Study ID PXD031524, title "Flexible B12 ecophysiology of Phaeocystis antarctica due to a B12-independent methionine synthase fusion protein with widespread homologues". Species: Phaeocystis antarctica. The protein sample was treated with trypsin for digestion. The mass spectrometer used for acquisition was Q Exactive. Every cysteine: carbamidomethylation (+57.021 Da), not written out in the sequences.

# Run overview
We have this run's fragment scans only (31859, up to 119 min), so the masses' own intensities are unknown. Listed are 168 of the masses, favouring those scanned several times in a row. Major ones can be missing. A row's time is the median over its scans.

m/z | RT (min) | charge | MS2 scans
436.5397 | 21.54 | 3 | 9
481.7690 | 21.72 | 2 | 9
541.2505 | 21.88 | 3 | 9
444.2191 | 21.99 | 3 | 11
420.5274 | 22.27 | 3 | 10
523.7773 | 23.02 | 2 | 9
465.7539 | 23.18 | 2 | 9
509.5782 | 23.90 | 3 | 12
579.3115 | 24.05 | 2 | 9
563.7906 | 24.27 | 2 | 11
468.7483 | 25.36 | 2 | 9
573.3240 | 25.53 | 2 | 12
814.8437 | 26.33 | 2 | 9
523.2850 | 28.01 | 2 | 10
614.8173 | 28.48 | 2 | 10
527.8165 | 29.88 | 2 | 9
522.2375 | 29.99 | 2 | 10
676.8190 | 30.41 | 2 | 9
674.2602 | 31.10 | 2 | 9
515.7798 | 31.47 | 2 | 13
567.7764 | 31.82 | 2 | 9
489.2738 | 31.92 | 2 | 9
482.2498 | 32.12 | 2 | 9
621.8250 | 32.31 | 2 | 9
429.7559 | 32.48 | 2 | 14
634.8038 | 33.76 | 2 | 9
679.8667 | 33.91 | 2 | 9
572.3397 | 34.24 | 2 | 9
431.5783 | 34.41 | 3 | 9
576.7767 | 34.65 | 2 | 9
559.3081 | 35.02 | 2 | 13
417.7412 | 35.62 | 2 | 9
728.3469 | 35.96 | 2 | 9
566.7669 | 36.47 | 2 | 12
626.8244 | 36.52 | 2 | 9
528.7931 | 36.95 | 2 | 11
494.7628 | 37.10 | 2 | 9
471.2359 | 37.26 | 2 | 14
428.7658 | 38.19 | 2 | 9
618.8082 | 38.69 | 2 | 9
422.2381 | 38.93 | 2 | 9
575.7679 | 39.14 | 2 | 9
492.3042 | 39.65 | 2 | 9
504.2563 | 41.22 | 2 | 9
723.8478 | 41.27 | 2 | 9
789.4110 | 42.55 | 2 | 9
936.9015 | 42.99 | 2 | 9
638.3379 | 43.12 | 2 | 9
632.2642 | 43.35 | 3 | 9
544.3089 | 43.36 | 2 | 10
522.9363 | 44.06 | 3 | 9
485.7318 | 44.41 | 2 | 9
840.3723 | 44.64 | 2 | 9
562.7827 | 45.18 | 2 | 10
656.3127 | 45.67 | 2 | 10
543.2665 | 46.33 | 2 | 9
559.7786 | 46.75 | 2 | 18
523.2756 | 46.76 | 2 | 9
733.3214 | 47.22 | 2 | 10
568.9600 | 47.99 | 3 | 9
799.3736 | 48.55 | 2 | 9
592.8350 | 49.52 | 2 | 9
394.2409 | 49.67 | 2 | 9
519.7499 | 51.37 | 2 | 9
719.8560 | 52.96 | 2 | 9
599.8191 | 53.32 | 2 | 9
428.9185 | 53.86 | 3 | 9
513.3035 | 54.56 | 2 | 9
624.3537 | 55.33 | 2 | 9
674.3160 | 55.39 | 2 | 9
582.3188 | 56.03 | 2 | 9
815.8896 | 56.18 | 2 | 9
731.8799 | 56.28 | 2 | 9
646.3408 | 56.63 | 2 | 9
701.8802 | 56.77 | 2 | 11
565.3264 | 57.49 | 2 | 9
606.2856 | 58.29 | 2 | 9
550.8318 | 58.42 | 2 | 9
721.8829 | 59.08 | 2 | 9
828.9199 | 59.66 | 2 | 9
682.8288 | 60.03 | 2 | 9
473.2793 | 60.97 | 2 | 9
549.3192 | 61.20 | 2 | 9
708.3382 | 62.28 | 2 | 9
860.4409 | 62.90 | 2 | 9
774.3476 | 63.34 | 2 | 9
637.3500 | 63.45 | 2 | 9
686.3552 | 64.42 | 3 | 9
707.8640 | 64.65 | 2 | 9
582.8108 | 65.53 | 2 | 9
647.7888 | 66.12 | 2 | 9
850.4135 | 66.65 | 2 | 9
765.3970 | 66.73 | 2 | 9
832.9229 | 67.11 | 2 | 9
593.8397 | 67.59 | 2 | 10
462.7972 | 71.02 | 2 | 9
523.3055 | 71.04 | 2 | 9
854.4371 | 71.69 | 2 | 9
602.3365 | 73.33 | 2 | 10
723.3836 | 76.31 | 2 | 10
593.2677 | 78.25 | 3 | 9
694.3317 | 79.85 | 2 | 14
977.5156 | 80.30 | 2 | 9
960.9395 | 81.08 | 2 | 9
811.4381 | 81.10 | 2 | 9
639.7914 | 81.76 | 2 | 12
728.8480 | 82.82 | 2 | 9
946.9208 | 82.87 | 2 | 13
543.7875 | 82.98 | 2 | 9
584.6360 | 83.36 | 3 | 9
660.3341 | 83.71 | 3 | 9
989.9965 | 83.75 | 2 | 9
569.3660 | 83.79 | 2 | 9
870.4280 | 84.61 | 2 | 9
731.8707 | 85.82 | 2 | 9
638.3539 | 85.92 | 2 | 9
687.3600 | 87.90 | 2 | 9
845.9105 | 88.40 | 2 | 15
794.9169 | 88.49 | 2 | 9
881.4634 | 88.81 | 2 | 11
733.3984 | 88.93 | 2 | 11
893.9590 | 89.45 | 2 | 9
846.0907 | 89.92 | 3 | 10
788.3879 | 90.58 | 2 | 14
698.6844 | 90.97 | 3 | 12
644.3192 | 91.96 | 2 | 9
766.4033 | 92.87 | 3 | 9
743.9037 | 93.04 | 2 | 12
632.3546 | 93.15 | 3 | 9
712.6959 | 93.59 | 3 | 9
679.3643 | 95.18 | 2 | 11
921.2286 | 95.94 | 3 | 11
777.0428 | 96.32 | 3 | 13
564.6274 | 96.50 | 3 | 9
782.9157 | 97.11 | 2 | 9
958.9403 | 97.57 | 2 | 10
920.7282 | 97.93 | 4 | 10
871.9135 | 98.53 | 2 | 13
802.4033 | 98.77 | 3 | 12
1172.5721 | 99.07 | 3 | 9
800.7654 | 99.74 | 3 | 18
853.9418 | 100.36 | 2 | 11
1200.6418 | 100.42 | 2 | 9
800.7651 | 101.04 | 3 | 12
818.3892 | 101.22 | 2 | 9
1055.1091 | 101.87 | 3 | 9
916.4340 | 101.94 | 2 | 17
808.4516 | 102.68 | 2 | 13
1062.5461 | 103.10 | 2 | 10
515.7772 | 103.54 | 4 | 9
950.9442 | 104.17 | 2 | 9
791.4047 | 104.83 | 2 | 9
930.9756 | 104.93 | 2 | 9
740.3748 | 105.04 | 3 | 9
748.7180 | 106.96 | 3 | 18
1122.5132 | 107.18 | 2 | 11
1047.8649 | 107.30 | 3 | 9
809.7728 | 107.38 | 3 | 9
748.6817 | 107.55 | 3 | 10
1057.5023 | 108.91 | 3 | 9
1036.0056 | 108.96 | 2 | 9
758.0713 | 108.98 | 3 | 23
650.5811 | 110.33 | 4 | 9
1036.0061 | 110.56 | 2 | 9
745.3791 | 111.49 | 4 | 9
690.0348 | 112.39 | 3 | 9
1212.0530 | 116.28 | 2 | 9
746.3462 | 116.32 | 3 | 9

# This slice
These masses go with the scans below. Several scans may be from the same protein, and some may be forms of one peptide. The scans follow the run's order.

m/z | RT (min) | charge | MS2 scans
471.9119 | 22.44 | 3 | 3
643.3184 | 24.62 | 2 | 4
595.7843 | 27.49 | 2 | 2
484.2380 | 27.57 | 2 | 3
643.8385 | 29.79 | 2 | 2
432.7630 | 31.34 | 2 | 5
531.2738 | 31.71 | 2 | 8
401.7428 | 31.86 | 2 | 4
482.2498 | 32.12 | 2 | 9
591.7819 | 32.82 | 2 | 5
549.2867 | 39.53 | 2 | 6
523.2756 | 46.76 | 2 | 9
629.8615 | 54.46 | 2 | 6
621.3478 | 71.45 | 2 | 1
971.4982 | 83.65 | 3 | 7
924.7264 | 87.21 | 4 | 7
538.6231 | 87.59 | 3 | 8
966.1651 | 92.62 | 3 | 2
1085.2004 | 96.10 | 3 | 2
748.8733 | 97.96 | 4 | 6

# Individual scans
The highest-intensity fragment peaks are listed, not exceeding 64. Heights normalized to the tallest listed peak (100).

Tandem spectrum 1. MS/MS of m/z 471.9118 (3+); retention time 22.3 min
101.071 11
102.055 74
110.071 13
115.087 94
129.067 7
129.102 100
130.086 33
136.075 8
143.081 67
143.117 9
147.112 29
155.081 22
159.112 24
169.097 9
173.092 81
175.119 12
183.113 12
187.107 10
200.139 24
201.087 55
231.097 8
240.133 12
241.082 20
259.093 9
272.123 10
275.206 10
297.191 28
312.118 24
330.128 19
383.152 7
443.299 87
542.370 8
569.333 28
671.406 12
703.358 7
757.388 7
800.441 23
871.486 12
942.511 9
Peak labels:
147.112 → y1+
275.206 → y2+
443.299 → y4+
542.370 → y5+
671.406 → y6+
800.441 → y7+
871.486 → y8+
942.511 → y9+
143.081 → b2+
272.123 → b3+
129.102 → y1-H2O+
130.086 → y1-NH3+
383.152 → b4-H2O+
115.087 → a2+
297.191 → internal-PAK
312.118 → internal-AEE-H2O
330.128 → internal-AEE
102.055 → imm E
Sequence: AAEEAAAEEVPAKK
Probability correct: 0.99
From: RRM domain-containing protein (PANT1444_LOCUS19668, A0A7S0I2A3)

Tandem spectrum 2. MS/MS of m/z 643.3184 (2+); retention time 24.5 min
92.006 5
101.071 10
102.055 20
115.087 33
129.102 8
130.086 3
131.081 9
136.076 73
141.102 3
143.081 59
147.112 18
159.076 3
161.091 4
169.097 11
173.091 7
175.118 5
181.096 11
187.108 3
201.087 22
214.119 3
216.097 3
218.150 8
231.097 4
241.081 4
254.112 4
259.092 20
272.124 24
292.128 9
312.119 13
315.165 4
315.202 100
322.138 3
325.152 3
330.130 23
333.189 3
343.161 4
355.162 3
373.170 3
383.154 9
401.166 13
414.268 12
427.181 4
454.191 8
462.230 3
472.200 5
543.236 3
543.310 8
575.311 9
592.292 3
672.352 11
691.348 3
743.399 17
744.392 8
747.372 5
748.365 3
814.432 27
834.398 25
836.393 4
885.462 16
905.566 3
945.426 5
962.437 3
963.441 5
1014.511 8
Compared with scan 1, this peptide measures about 128.09 Da lighter. Recurring here: that scan's b2+, b3+ and y1+. Shifted by that mass: scan 1's y4+ to 315.202 (y3+ here), y5+ to 414.268 (y4+ here), y6+ to 543.310 (y5+ here), y7+ to 672.352 (y6+ here), y8+ to 743.399 (y7+ here).
Peak labels:
147.112 → y1+
218.150 → y2+
315.202 → y3+
414.268 → y4+
543.310 → y5+
672.352 → y6+
743.399 → y7+
814.432 → y8+
885.462 → y9+
1014.511 → y10+
143.081 → b2+
272.124 → b3+
401.166 → b4+
472.200 → b5+
543.236 → b6+
129.102 → y1-H2O+
130.086 → y1-NH3+
254.112 → b3-H2O+
383.154 → b4-H2O+
454.191 → b5-H2O+
115.087 → a2+
373.170 → a4+
141.102 → internal-PA-CO
169.097 → internal-PA
173.091 → internal-AE-CO
201.087 → internal-AE
214.119 → internal-AAA
231.097 → internal-EE-CO
241.081 → internal-EE-H2O
259.092 → internal-EE
312.119 → internal-AEE-H2O
330.130 → internal-AEE
343.161 → internal-EAAA
102.055 → imm E
Sequence: AAEEAAAEEVPAK
Probability correct: 0.99
From: RRM domain-containing protein (PANT1444_LOCUS19668, A0A7S0I2A3)
Further peaks fit a co-eluting peptide: SAYQSGDIEASR/2 at m/z 642.30, with b2+ 159.076, y1+ 175.118, b3+ 322.138, y3+ 333.189, y4+ 462.230, y5+ 575.311, y8+ 834.398

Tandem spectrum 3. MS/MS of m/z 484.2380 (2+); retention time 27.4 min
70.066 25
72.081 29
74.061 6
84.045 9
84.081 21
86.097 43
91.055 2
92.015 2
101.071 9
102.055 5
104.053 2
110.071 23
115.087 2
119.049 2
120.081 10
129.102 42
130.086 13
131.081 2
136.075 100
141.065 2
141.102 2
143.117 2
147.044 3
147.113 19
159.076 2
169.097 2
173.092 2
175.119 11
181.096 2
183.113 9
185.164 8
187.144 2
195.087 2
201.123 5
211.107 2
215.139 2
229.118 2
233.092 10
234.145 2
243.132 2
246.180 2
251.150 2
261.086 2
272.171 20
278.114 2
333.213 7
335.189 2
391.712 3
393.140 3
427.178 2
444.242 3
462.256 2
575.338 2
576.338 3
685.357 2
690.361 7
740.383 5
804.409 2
Peak labels:
147.113 → y1+
246.180 → y2+
333.213 → y3+
462.256 → y4+
575.338 → y5+
690.361 → y6+
804.409 → y7+
278.114 → b2+
393.140 → b3+
129.102 → y1-H2O+
130.086 → y1-NH3+
444.242 → y4-H2O+
261.086 → b2-NH3+
201.123 → internal-DL-CO
215.139 → internal-LE-CO
229.118 → internal-DL
243.132 → internal-LE
72.081 → imm V
84.045 → imm E-H2O
84.081 → imm K-NH3
86.097 → imm L/I
102.055 → imm E
136.075 → imm Y
Sequence: YNDLESVK
Probability correct: 0.99
From: glutamate-1-semialdehyde 2,1-aminomutase (PANT1444_LOCUS16460, A0A7S0F5C6)

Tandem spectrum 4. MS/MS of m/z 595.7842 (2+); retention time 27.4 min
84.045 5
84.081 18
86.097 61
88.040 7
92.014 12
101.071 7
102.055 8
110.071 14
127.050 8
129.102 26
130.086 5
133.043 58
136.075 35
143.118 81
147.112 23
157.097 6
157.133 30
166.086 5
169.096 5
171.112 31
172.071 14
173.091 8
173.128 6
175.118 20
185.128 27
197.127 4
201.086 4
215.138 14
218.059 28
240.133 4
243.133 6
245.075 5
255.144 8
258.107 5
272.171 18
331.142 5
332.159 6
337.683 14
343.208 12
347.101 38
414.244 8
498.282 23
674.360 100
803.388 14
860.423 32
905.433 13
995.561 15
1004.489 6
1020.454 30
Peak labels:
175.118 → y1+
272.171 → y2+
343.208 → y3+
414.244 → y4+
674.360 → y6+
337.683 → y6++
860.423 → y8+
1020.454 → y9+
171.112 → b2+
331.142 → b3+
255.144 → y2-NH3+
143.118 → a2+
169.096 → internal-AP
218.059 → internal-CG
240.133 → internal-AAP
332.159 → internal-PYA
347.101 → internal-CGE
84.045 → imm E-H2O
102.055 → imm E
133.043 → imm C(cam)
136.075 → imm Y
Sequence: AVCGEPYAAPR
Probability correct: 0.99
From: DUF7788 domain-containing protein (PANT1444_LOCUS3489, A0A7S0E7H7)

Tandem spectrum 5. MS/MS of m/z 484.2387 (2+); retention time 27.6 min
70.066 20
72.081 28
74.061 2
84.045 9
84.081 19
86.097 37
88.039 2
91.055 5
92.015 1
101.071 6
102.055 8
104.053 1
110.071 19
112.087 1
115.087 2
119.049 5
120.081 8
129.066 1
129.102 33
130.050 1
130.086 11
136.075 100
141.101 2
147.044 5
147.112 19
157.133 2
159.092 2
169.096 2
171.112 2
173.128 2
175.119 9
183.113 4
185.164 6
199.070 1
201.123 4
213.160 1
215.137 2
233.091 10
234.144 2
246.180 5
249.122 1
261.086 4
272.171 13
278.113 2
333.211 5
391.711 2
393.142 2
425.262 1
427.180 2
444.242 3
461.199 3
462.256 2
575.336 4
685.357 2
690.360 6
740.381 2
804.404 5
The same precursor as scan 3 and at about the same time. Recurring here: scan 3's b3+, y1+, y2+, y3+, y4+, y5+, y6+ and y7+.
Peak labels:
147.112 → y1+
246.180 → y2+
333.211 → y3+
462.256 → y4+
575.336 → y5+
690.360 → y6+
804.404 → y7+
278.113 → b2+
393.142 → b3+
129.102 → y1-H2O+
130.086 → y1-NH3+
444.242 → y4-H2O+
261.086 → b2-NH3+
72.081 → imm V
84.045 → imm E-H2O
84.081 → imm K-NH3
86.097 → imm L/I
88.039 → imm D
102.055 → imm E
136.075 → imm Y
Sequence: YNDLESVK
Probability correct: 0.99
From: glutamate-1-semialdehyde 2,1-aminomutase (PANT1444_LOCUS16460, A0A7S0F5C6)

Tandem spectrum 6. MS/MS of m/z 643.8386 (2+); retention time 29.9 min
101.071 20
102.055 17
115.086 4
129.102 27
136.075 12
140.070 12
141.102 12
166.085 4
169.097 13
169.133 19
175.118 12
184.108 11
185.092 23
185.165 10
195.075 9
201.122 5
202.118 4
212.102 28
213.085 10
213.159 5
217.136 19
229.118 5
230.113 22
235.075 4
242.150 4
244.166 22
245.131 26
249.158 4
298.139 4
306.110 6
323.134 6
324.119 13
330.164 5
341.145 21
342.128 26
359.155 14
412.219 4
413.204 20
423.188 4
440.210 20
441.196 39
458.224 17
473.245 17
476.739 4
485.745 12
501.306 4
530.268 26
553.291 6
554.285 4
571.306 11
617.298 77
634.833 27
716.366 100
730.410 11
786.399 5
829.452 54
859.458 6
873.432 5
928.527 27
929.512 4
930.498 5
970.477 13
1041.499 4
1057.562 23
Peak labels:
175.118 → y1+
473.245 → y5+
530.268 → y6+
617.298 → y7+
716.366 → y8+
829.452 → y9+
928.527 → y10+
1057.562 → y11+
230.113 → b2+
359.155 → b3+
458.224 → b4+
571.306 → b5+
212.102 → b2-H2O+
213.085 → b2-NH3+
341.145 → b3-H2O+
342.128 → b3-NH3+
440.210 → b4-H2O+
441.196 → b4-NH3+
553.291 → b5-H2O+
554.285 → b5-NH3+
101.071 → a1+
202.118 → a2+
634.833 → prec-H2O++
185.165 → internal-VI-CO
201.122 → internal-EV-CO
213.159 → internal-VI
229.118 → internal-EV
330.164 → internal-TEV
102.055 → imm E
Sequence: QTEVIVSGPGSGR
Probability correct: 0.99
From: Small ribosomal subunit protein uS11c (rps11, G9FI80)

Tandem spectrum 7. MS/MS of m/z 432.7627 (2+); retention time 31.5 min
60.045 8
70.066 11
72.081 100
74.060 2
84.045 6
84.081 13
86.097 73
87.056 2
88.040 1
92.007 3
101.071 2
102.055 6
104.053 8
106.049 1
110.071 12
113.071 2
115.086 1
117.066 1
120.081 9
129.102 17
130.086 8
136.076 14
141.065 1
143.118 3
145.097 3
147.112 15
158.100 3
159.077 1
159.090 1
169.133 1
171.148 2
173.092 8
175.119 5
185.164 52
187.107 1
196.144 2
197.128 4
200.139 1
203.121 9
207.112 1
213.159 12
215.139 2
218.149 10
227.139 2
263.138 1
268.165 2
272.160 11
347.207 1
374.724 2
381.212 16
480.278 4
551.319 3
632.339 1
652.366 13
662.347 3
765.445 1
Peak labels:
147.112 → y1+
218.149 → y2+
381.212 → y3+
480.278 → y4+
551.319 → y5+
652.366 → y6+
765.445 → y7+
213.159 → b2+
129.102 → y1-H2O+
130.086 → y1-NH3+
200.139 → y2-H2O+
185.164 → a2+
145.097 → internal-TA-CO
173.092 → internal-TA
197.128 → internal-LT-H2O
215.139 → internal-LT
263.138 → internal-VY
272.160 → internal-TAV
72.081 → imm V
74.060 → imm T
84.081 → imm K-NH3
86.097 → imm L/I
136.076 → imm Y
Sequence: VLTAVYAK
Probability correct: 0.99
From: Fructose-bisphosphate aldolase (PANT1444_LOCUS15377, A0A7S0EZV7)

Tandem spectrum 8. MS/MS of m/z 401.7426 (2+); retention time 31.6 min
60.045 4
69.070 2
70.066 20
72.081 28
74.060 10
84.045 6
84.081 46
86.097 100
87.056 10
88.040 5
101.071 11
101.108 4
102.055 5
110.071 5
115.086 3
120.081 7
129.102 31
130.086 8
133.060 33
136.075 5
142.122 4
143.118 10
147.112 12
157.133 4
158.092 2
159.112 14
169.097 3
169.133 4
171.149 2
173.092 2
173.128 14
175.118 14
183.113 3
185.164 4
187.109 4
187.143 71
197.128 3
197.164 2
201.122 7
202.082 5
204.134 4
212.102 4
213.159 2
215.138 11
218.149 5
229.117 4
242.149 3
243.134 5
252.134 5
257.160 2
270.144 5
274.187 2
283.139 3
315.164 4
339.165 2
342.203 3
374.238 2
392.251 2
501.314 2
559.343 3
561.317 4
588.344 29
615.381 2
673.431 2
Peak labels:
147.112 → y1+
204.134 → y2+
374.238 → y4+
615.381 → y6+
187.109 → b2+
129.102 → y1-H2O+
130.086 → y1-NH3+
169.097 → b2-H2O+
60.045 → a1+
159.112 → a2+
72.081 → imm V
84.045 → imm Q-NH3
84.081 → imm K-NH3
86.097 → imm L/I
101.071 → imm Q
101.108 → imm K
Sequence: SVLQAVGK picked at isotope +1
Probability correct: 0.30
From: ATP synthase subunit d, mitochondrial (PANT1444_LOCUS17895, A0A7S0HXQ8), if the peptide is right

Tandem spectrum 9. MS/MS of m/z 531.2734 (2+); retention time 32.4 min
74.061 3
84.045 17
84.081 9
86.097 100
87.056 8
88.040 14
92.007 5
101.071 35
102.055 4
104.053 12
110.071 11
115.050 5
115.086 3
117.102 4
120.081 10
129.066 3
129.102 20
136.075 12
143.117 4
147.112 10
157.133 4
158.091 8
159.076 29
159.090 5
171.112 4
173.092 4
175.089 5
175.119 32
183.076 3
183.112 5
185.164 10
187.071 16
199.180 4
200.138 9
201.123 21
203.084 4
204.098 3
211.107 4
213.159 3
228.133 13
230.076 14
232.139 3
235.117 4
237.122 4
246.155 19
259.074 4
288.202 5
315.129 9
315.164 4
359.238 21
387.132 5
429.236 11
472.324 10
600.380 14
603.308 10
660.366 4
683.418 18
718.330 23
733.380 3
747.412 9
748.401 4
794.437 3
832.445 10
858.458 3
Peak labels:
175.119 → y1+
246.155 → y2+
359.238 → y3+
472.324 → y4+
600.380 → y5+
747.412 → y6+
187.071 → b2+
315.129 → b3+
158.091 → y1-NH3+
683.418 → y6-CH4SO+
88.040 → a1+
159.076 → a2+
84.045 → imm Q-NH3
86.097 → imm L/I
101.071 → imm Q
104.053 → imm M
Sequence: DAQM(+15.99)QLLAR
Probability correct: 0.99
From: Fructose-bisphosphate aldolase (PANT1444_LOCUS15377, A0A7S0EZV7)

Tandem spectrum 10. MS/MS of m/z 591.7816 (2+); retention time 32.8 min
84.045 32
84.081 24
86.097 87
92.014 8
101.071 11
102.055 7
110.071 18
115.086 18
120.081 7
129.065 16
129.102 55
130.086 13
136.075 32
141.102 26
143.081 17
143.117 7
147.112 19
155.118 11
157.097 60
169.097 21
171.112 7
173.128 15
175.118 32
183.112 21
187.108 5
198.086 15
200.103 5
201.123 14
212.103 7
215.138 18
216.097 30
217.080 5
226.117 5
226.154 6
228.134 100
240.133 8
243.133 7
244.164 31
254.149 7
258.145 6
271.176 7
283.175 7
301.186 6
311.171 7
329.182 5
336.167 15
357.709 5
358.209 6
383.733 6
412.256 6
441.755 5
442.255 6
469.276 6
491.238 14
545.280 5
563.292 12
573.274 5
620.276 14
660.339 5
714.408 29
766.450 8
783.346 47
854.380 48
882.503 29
Peak labels:
175.118 → y1+
491.238 → y4+
620.276 → y5+
783.346 → y6+
854.380 → y7+
129.065 → b2+
216.097 → b3+
329.182 → b4+
198.086 → b3-H2O+
311.171 → b4-H2O+
101.071 → a2+
301.186 → a4+
240.133 → internal-GSL-H2O
258.145 → internal-GSL
84.045 → imm E-H2O
86.097 → imm L/I
102.055 → imm E
136.075 → imm Y
Sequence: AGSLAYEQGMR
Probability correct: 0.99
From: Small ribosomal subunit protein uS11c (rps11, G9FI80)

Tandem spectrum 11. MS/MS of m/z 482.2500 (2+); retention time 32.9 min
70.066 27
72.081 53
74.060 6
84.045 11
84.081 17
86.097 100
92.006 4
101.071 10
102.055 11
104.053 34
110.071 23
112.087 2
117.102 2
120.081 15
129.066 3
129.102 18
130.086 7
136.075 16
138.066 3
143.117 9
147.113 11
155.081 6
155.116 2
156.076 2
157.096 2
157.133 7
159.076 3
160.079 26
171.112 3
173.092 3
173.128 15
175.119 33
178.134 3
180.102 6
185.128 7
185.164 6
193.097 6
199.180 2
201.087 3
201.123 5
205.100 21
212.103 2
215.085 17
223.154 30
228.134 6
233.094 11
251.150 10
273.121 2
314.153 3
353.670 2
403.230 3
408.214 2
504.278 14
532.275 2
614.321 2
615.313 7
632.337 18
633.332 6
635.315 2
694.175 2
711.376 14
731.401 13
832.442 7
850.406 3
Peak labels:
175.119 → y1+
403.230 → y3+
504.278 → y4+
632.337 → y5+
731.401 → y6+
832.442 → y7+
233.094 → b2+
273.121 → y2-NH3+
614.321 → y5-H2O+
615.313 → y5-NH3+
408.214 → y7-NH3++
215.085 → b2-H2O+
314.153 → b3-H2O+
205.100 → a2+
173.128 → internal-TV-CO
201.123 → internal-TV
228.134 → internal-VQ
72.081 → imm V
74.060 → imm T
84.045 → imm Q-NH3
86.097 → imm L/I
101.071 → imm Q
104.053 → imm M
112.087 → imm R-NH3
Sequence: MTVQTLDR
Probability correct: 0.99
From: Fructose-bisphosphate aldolase (PANT1444_LOCUS15377, A0A7S0EZV7)

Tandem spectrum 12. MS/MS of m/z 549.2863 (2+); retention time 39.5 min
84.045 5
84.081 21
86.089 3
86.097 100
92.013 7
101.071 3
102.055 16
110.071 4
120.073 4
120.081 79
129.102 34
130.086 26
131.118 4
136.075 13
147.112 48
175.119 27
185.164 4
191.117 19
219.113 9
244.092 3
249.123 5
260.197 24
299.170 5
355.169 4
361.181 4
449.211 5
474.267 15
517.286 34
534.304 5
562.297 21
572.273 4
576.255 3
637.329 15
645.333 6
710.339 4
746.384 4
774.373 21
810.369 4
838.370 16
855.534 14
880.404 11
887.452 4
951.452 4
Peak labels: none made
Sequence: none found

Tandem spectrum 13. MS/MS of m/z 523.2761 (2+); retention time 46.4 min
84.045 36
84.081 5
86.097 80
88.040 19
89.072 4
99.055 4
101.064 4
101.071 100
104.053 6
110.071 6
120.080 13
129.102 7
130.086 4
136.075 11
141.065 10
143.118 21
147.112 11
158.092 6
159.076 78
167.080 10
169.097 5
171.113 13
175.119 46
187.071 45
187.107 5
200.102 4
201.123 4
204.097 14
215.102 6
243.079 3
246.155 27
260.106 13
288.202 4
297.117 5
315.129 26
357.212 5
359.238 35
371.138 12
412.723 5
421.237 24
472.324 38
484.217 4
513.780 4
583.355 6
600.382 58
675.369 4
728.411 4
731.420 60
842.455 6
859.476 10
Against scan 9, this peptide measures about 15.99 Da lighter. Recurring here: scan 9's b2+, b3+, y1+, y2+, y3+, y4+ and y5+. Shifted by that mass: scan 9's y6+ to 731.420.
Peak labels:
175.119 → y1+
246.155 → y2+
359.238 → y3+
472.324 → y4+
600.382 → y5+
731.420 → y6+
859.476 → y7+
187.071 → b2+
315.129 → b3+
158.092 → y1-NH3+
583.355 → y5-NH3+
842.455 → y7-NH3+
297.117 → b3-H2O+
88.040 → a1+
159.076 → a2+
200.102 → internal-AQ
260.106 → internal-QM
84.045 → imm Q-NH3
86.097 → imm L/I
101.071 → imm Q
104.053 → imm M
Sequence: DAQMQLLAR
Probability correct: 0.99
From: Fructose-bisphosphate aldolase (PANT1444_LOCUS15377, A0A7S0EZV7)

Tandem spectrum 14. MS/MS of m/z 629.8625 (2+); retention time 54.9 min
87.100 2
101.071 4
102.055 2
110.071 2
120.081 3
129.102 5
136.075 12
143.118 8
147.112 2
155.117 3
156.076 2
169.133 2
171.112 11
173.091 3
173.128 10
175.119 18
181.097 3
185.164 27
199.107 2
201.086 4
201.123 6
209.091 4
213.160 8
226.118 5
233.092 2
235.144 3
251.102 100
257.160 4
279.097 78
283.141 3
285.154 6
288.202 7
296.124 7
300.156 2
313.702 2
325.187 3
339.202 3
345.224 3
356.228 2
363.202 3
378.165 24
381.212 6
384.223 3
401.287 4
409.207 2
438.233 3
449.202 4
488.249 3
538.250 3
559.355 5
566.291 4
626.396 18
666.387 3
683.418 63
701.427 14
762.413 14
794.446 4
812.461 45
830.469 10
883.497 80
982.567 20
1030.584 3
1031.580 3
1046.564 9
Peak labels:
147.112 → y1+
438.233 → y4+
566.291 → y6+
762.413 → y8+
1046.564 → y12+
213.160 → b2+
384.223 → b5+
129.102 → y1-H2O+
257.160 → y3-H2O+
185.164 → a2+
356.228 → a5+
136.075 → imm Y
Sequence: VIGGGLPVGAYAGK
Probability correct: 0.90
From: glutamate-1-semialdehyde 2,1-aminomutase (PANT1444_LOCUS16460, A0A7S0F5C6)
Further peaks fit a co-eluting peptide: DYVAEGPQILR/2 at m/z 630.83, with y1+ 175.119, b2+ 279.097, y2+ 288.202, b3+ 378.165, y3+ 401.287, b4+ 449.202, y5+ 626.396, y6+ 683.418, y7+ 812.461, y8+ 883.497, y9+ 982.567

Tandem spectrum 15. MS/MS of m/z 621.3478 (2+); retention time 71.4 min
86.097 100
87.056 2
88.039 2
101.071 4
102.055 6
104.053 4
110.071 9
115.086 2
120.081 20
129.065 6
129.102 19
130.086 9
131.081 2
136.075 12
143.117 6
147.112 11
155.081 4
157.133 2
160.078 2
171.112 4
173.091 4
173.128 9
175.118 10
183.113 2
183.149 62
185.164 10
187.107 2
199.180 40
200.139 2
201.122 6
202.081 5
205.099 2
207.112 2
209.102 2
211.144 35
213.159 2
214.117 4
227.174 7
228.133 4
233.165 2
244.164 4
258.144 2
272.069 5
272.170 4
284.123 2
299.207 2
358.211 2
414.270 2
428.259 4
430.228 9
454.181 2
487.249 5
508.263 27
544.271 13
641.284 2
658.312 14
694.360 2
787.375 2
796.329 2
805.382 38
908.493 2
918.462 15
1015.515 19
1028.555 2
Peak labels:
147.112 → y1+
430.228 → y4+
487.249 → y5+
544.271 → y6+
658.312 → y7+
805.382 → y8+
918.462 → y9+
1015.515 → y10+
508.263 → y10++
227.174 → b2+
129.102 → y1-H2O+
130.086 → y1-NH3+
258.144 → y2-H2O+
641.284 → y7-NH3+
787.375 → y8-H2O+
199.180 → a2+
155.081 → internal-GP
183.149 → internal-IP-CO
211.144 → internal-IP
284.123 → internal-PGE
358.211 → internal-PLF
86.097 → imm L/I
87.056 → imm N
102.055 → imm E
120.081 → imm F
Sequence: LIPLFNGGPGEK
Probability correct: 0.99
From: Fructose-bisphosphate aldolase (PANT1444_LOCUS15377, A0A7S0EZV7)

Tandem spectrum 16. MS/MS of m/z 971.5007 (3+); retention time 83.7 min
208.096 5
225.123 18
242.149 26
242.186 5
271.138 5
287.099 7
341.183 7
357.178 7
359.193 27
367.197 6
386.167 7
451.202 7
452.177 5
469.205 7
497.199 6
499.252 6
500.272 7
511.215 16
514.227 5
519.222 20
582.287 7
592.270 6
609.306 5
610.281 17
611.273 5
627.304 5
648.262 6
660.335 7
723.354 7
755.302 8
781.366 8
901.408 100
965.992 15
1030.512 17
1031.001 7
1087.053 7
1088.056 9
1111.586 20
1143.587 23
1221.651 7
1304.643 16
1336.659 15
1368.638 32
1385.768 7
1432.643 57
Peak labels:
359.193 → y3+
519.222 → y4+
648.262 → y5+
901.408 → y8+
451.202 → y8++
1432.643 → y13+
965.992 → y18++
1030.512 → y19++
1087.053 → y20++
1143.587 → y21++
1221.651 → y23++
242.149 → b2+
357.178 → b3+
627.304 → b6+
341.183 → y3-H2O+
1368.638 → y13-CH4SO+
1111.586 → y21-CH4SO++
225.123 → b2-NH3+
511.215 → b5-NH3+
609.306 → b6-H2O+
610.281 → b6-NH3+
723.354 → b7-NH3+
242.186 → internal-LK
271.138 → internal-NGV
287.099 → internal-DNG
386.167 → internal-DNGV
Sequence: LQDNGVLLEGSLLKPSM(+15.99)TVPGVECPDK
Probability correct: 0.90
From: Fructose-bisphosphate aldolase (PANT1444_LOCUS15377, A0A7S0EZV7)

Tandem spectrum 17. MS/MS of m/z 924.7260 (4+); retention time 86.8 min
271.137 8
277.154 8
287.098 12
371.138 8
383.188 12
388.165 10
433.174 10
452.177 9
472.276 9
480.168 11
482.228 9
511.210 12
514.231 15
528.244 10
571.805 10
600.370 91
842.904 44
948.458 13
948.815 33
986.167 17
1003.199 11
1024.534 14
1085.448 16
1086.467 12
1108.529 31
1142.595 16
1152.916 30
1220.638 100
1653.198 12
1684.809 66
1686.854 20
Compared with scan 16, the neutral mass is about 783.39 Da heavier. Moved by the same mass, divided by the ion's charge: that scan's y3+ to 1142.595 (y11+ here), y8+ to 1684.809 (y16+ here), y8++ to 842.904 (y16++ here).
Peak labels:
600.370 → y6+
1142.595 → y11+
571.805 → y11++
1684.809 → y16+
842.904 → y16++
1108.529 → y21++
948.458 → y27+++
986.167 → y28+++
528.244 → b5+
511.210 → b5-NH3+
271.137 → internal-NGV
287.098 → internal-DNG
383.188 → internal-PGVE
433.174 → internal-PSM(+15.99)T
Sequence: LQDNGVLLEGSLLKPSM(+15.99)TVPGVECPDKSDPATIAK
Probability correct: 0.60
From: Fructose-bisphosphate aldolase (PANT1444_LOCUS15377, A0A7S0EZV7), if the peptide is right

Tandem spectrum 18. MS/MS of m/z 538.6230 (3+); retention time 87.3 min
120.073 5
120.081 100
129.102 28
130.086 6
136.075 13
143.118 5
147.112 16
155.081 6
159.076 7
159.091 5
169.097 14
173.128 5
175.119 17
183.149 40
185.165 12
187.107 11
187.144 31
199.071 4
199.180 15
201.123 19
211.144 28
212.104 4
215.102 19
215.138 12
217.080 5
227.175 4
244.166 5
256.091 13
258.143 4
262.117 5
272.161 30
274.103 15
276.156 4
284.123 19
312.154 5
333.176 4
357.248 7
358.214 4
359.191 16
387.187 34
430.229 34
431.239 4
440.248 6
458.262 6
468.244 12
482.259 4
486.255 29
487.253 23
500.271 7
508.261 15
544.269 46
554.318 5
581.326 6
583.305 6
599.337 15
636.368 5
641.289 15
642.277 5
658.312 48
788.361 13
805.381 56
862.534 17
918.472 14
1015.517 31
Relative to scan 15, this peptide measures about 372.17 Da heavier. Shared peaks include that scan's y4+, y5+, y6+, y7+, y8+, y9+, y10+ and y10++. Shifted by that mass: scan 15's b2+ to 599.337 (b6+ here).
Peak labels:
147.112 → y1+
276.156 → y2+
333.176 → y3+
430.229 → y4+
487.253 → y5+
544.269 → y6+
658.312 → y7+
805.381 → y8+
918.472 → y9+
1015.517 → y10+
508.261 → y10++
215.102 → b2+
486.255 → b5+
599.337 → b6+
129.102 → y1-H2O+
130.086 → y1-NH3+
258.143 → y2-H2O+
641.289 → y7-NH3+
788.361 → y8-NH3+
468.244 → b5-H2O+
581.326 → b6-H2O+
187.107 → a2+
458.262 → a5+
155.081 → internal-GP
159.076 → internal-TG
183.149 → internal-IP-CO
199.071 → internal-DT-H2O
199.180 → internal-LI-CO
211.144 → internal-IP
212.104 → internal-GGP
217.080 → internal-DT
227.175 → internal-LI
256.091 → internal-DTG-H2O
262.117 → internal-FN
272.161 → internal-TGL
274.103 → internal-DTG
284.123 → internal-PGE
358.214 → internal-PLF
387.187 → internal-DTGL
120.081 → imm F
Sequence: VDTGLIPLFNGGPGEK
Probability correct: 0.99
From: Fructose-bisphosphate aldolase (PANT1444_LOCUS15377, A0A7S0EZV7)

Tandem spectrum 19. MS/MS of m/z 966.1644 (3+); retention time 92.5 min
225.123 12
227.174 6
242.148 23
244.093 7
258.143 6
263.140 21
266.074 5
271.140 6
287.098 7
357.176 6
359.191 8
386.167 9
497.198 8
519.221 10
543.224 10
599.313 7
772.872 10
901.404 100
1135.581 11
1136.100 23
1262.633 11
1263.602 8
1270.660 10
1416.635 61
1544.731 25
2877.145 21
Relative to scan 16, the neutral mass is about 16.01 Da lighter. Recurring here: that scan's b2+, b3+, y3+, y4+ and y8+. Moved by the same mass, divided by the ion's charge: that scan's y13+ to 1416.635, y21++ to 1135.581.
Peak labels:
359.191 → y3+
519.221 → y4+
901.404 → y8+
1416.635 → y13+
1544.731 → y14+
772.872 → y14++
1135.581 → y21++
1270.660 → y24++
242.148 → b2+
357.176 → b3+
225.123 → b2-NH3+
227.174 → internal-LL
244.093 → internal-QD
258.143 → internal-GSL
271.140 → internal-NGV
287.098 → internal-DNG
386.167 → internal-DNGV
543.224 → internal-PGVEC
Sequence: LQDNGVLLEGSLLKPSMTVPGVECPDK
Probability correct: 0.90
From: Fructose-bisphosphate aldolase (PANT1444_LOCUS15377, A0A7S0EZV7)

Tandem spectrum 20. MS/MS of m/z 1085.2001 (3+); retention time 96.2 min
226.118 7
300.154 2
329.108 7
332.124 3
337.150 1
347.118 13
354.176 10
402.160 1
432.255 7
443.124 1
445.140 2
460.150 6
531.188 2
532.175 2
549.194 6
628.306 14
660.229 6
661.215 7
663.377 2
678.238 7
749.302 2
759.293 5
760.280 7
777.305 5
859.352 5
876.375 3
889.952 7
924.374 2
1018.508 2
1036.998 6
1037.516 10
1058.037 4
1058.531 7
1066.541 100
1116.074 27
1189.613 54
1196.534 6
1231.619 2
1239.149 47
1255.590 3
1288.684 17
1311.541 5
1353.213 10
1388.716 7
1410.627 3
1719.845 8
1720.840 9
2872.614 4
Peak labels: none made
Sequence: no confident match

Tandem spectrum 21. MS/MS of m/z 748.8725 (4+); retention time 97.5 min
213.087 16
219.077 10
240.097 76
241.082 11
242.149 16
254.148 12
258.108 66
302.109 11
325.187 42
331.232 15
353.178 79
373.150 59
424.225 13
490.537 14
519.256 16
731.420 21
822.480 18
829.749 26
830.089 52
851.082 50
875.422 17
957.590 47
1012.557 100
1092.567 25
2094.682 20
Peak labels: none made
Sequence: unassigned

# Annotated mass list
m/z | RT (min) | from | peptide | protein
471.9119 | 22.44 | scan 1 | AAEEAAAEEVPAKK | RRM domain-containing protein (A0A7S0I2A3)
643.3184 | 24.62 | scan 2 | AAEEAAAEEVPAK | RRM domain-containing protein (A0A7S0I2A3)
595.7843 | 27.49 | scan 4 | AVCGEPYAAPR | DUF7788 domain-containing protein (A0A7S0E7H7)
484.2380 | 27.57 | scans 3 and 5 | YNDLESVK | glutamate-1-semialdehyde 2,1-aminomutase (A0A7S0F5C6)
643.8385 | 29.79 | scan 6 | QTEVIVSGPGSGR | rps11
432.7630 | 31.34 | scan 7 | VLTAVYAK | Fructose-bisphosphate aldolase (A0A7S0EZV7)
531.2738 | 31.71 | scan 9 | DAQM(+15.99)QLLAR | Fructose-bisphosphate aldolase (A0A7S0EZV7)
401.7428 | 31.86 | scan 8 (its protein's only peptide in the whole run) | SVLQAVGK picked at isotope +1 (only a guess) | ATP synthase subunit d, mitochondrial (A0A7S0HXQ8), if the peptide is right (rests on one peptide)
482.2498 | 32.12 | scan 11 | MTVQTLDR | Fructose-bisphosphate aldolase (A0A7S0EZV7)
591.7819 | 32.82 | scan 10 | AGSLAYEQGMR | rps11
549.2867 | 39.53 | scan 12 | unlabelled | -
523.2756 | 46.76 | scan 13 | DAQMQLLAR | Fructose-bisphosphate aldolase (A0A7S0EZV7)
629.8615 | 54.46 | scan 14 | VIGGGLPVGAYAGK | glutamate-1-semialdehyde 2,1-aminomutase (A0A7S0F5C6)
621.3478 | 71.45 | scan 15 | LIPLFNGGPGEK | Fructose-bisphosphate aldolase (A0A7S0EZV7)
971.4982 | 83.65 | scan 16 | LQDNGVLLEGSLLKPSM(+15.99)TVPGVECPDK | Fructose-bisphosphate aldolase (A0A7S0EZV7)
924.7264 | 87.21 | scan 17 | LQDNGVLLEGSLLKPSM(+15.99)TVPGVECPDKSDPATIAK (uncertain) | Fructose-bisphosphate aldolase (A0A7S0EZV7), if the peptide is right
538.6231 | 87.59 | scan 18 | VDTGLIPLFNGGPGEK | Fructose-bisphosphate aldolase (A0A7S0EZV7)
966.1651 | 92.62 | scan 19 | LQDNGVLLEGSLLKPSMTVPGVECPDK | Fructose-bisphosphate aldolase (A0A7S0EZV7)
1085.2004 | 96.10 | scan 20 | unlabelled | -
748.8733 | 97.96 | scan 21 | unlabelled | -

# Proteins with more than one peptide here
- Scans 1 and 2: 2 peptides of RRM domain-containing protein (PANT1444_LOCUS19668, A0A7S0I2A3). These scans cover residues 85-98 of its 417 residues.
- Scans 3, 5 and 14: 2 peptides of glutamate-1-semialdehyde 2,1-aminomutase (PANT1444_LOCUS16460, A0A7S0F5C6). These scans cover residues 228-235 and 313-326 of its 472 residues.
- Scans 6 and 10: 2 peptides of Small ribosomal subunit protein uS11c (rps11, G9FI80). These scans cover residues 71-94 of its 130 residues.
- Scans 7, 9, 11, 13, 15, 16, 18 and 19: 6 peptides of Fructose-bisphosphate aldolase (PANT1444_LOCUS15377, A0A7S0EZV7). These scans cover residues 110-125, 213-247, 256-263 and 327-335 of its 366 residues. Scan 17 may belong here too.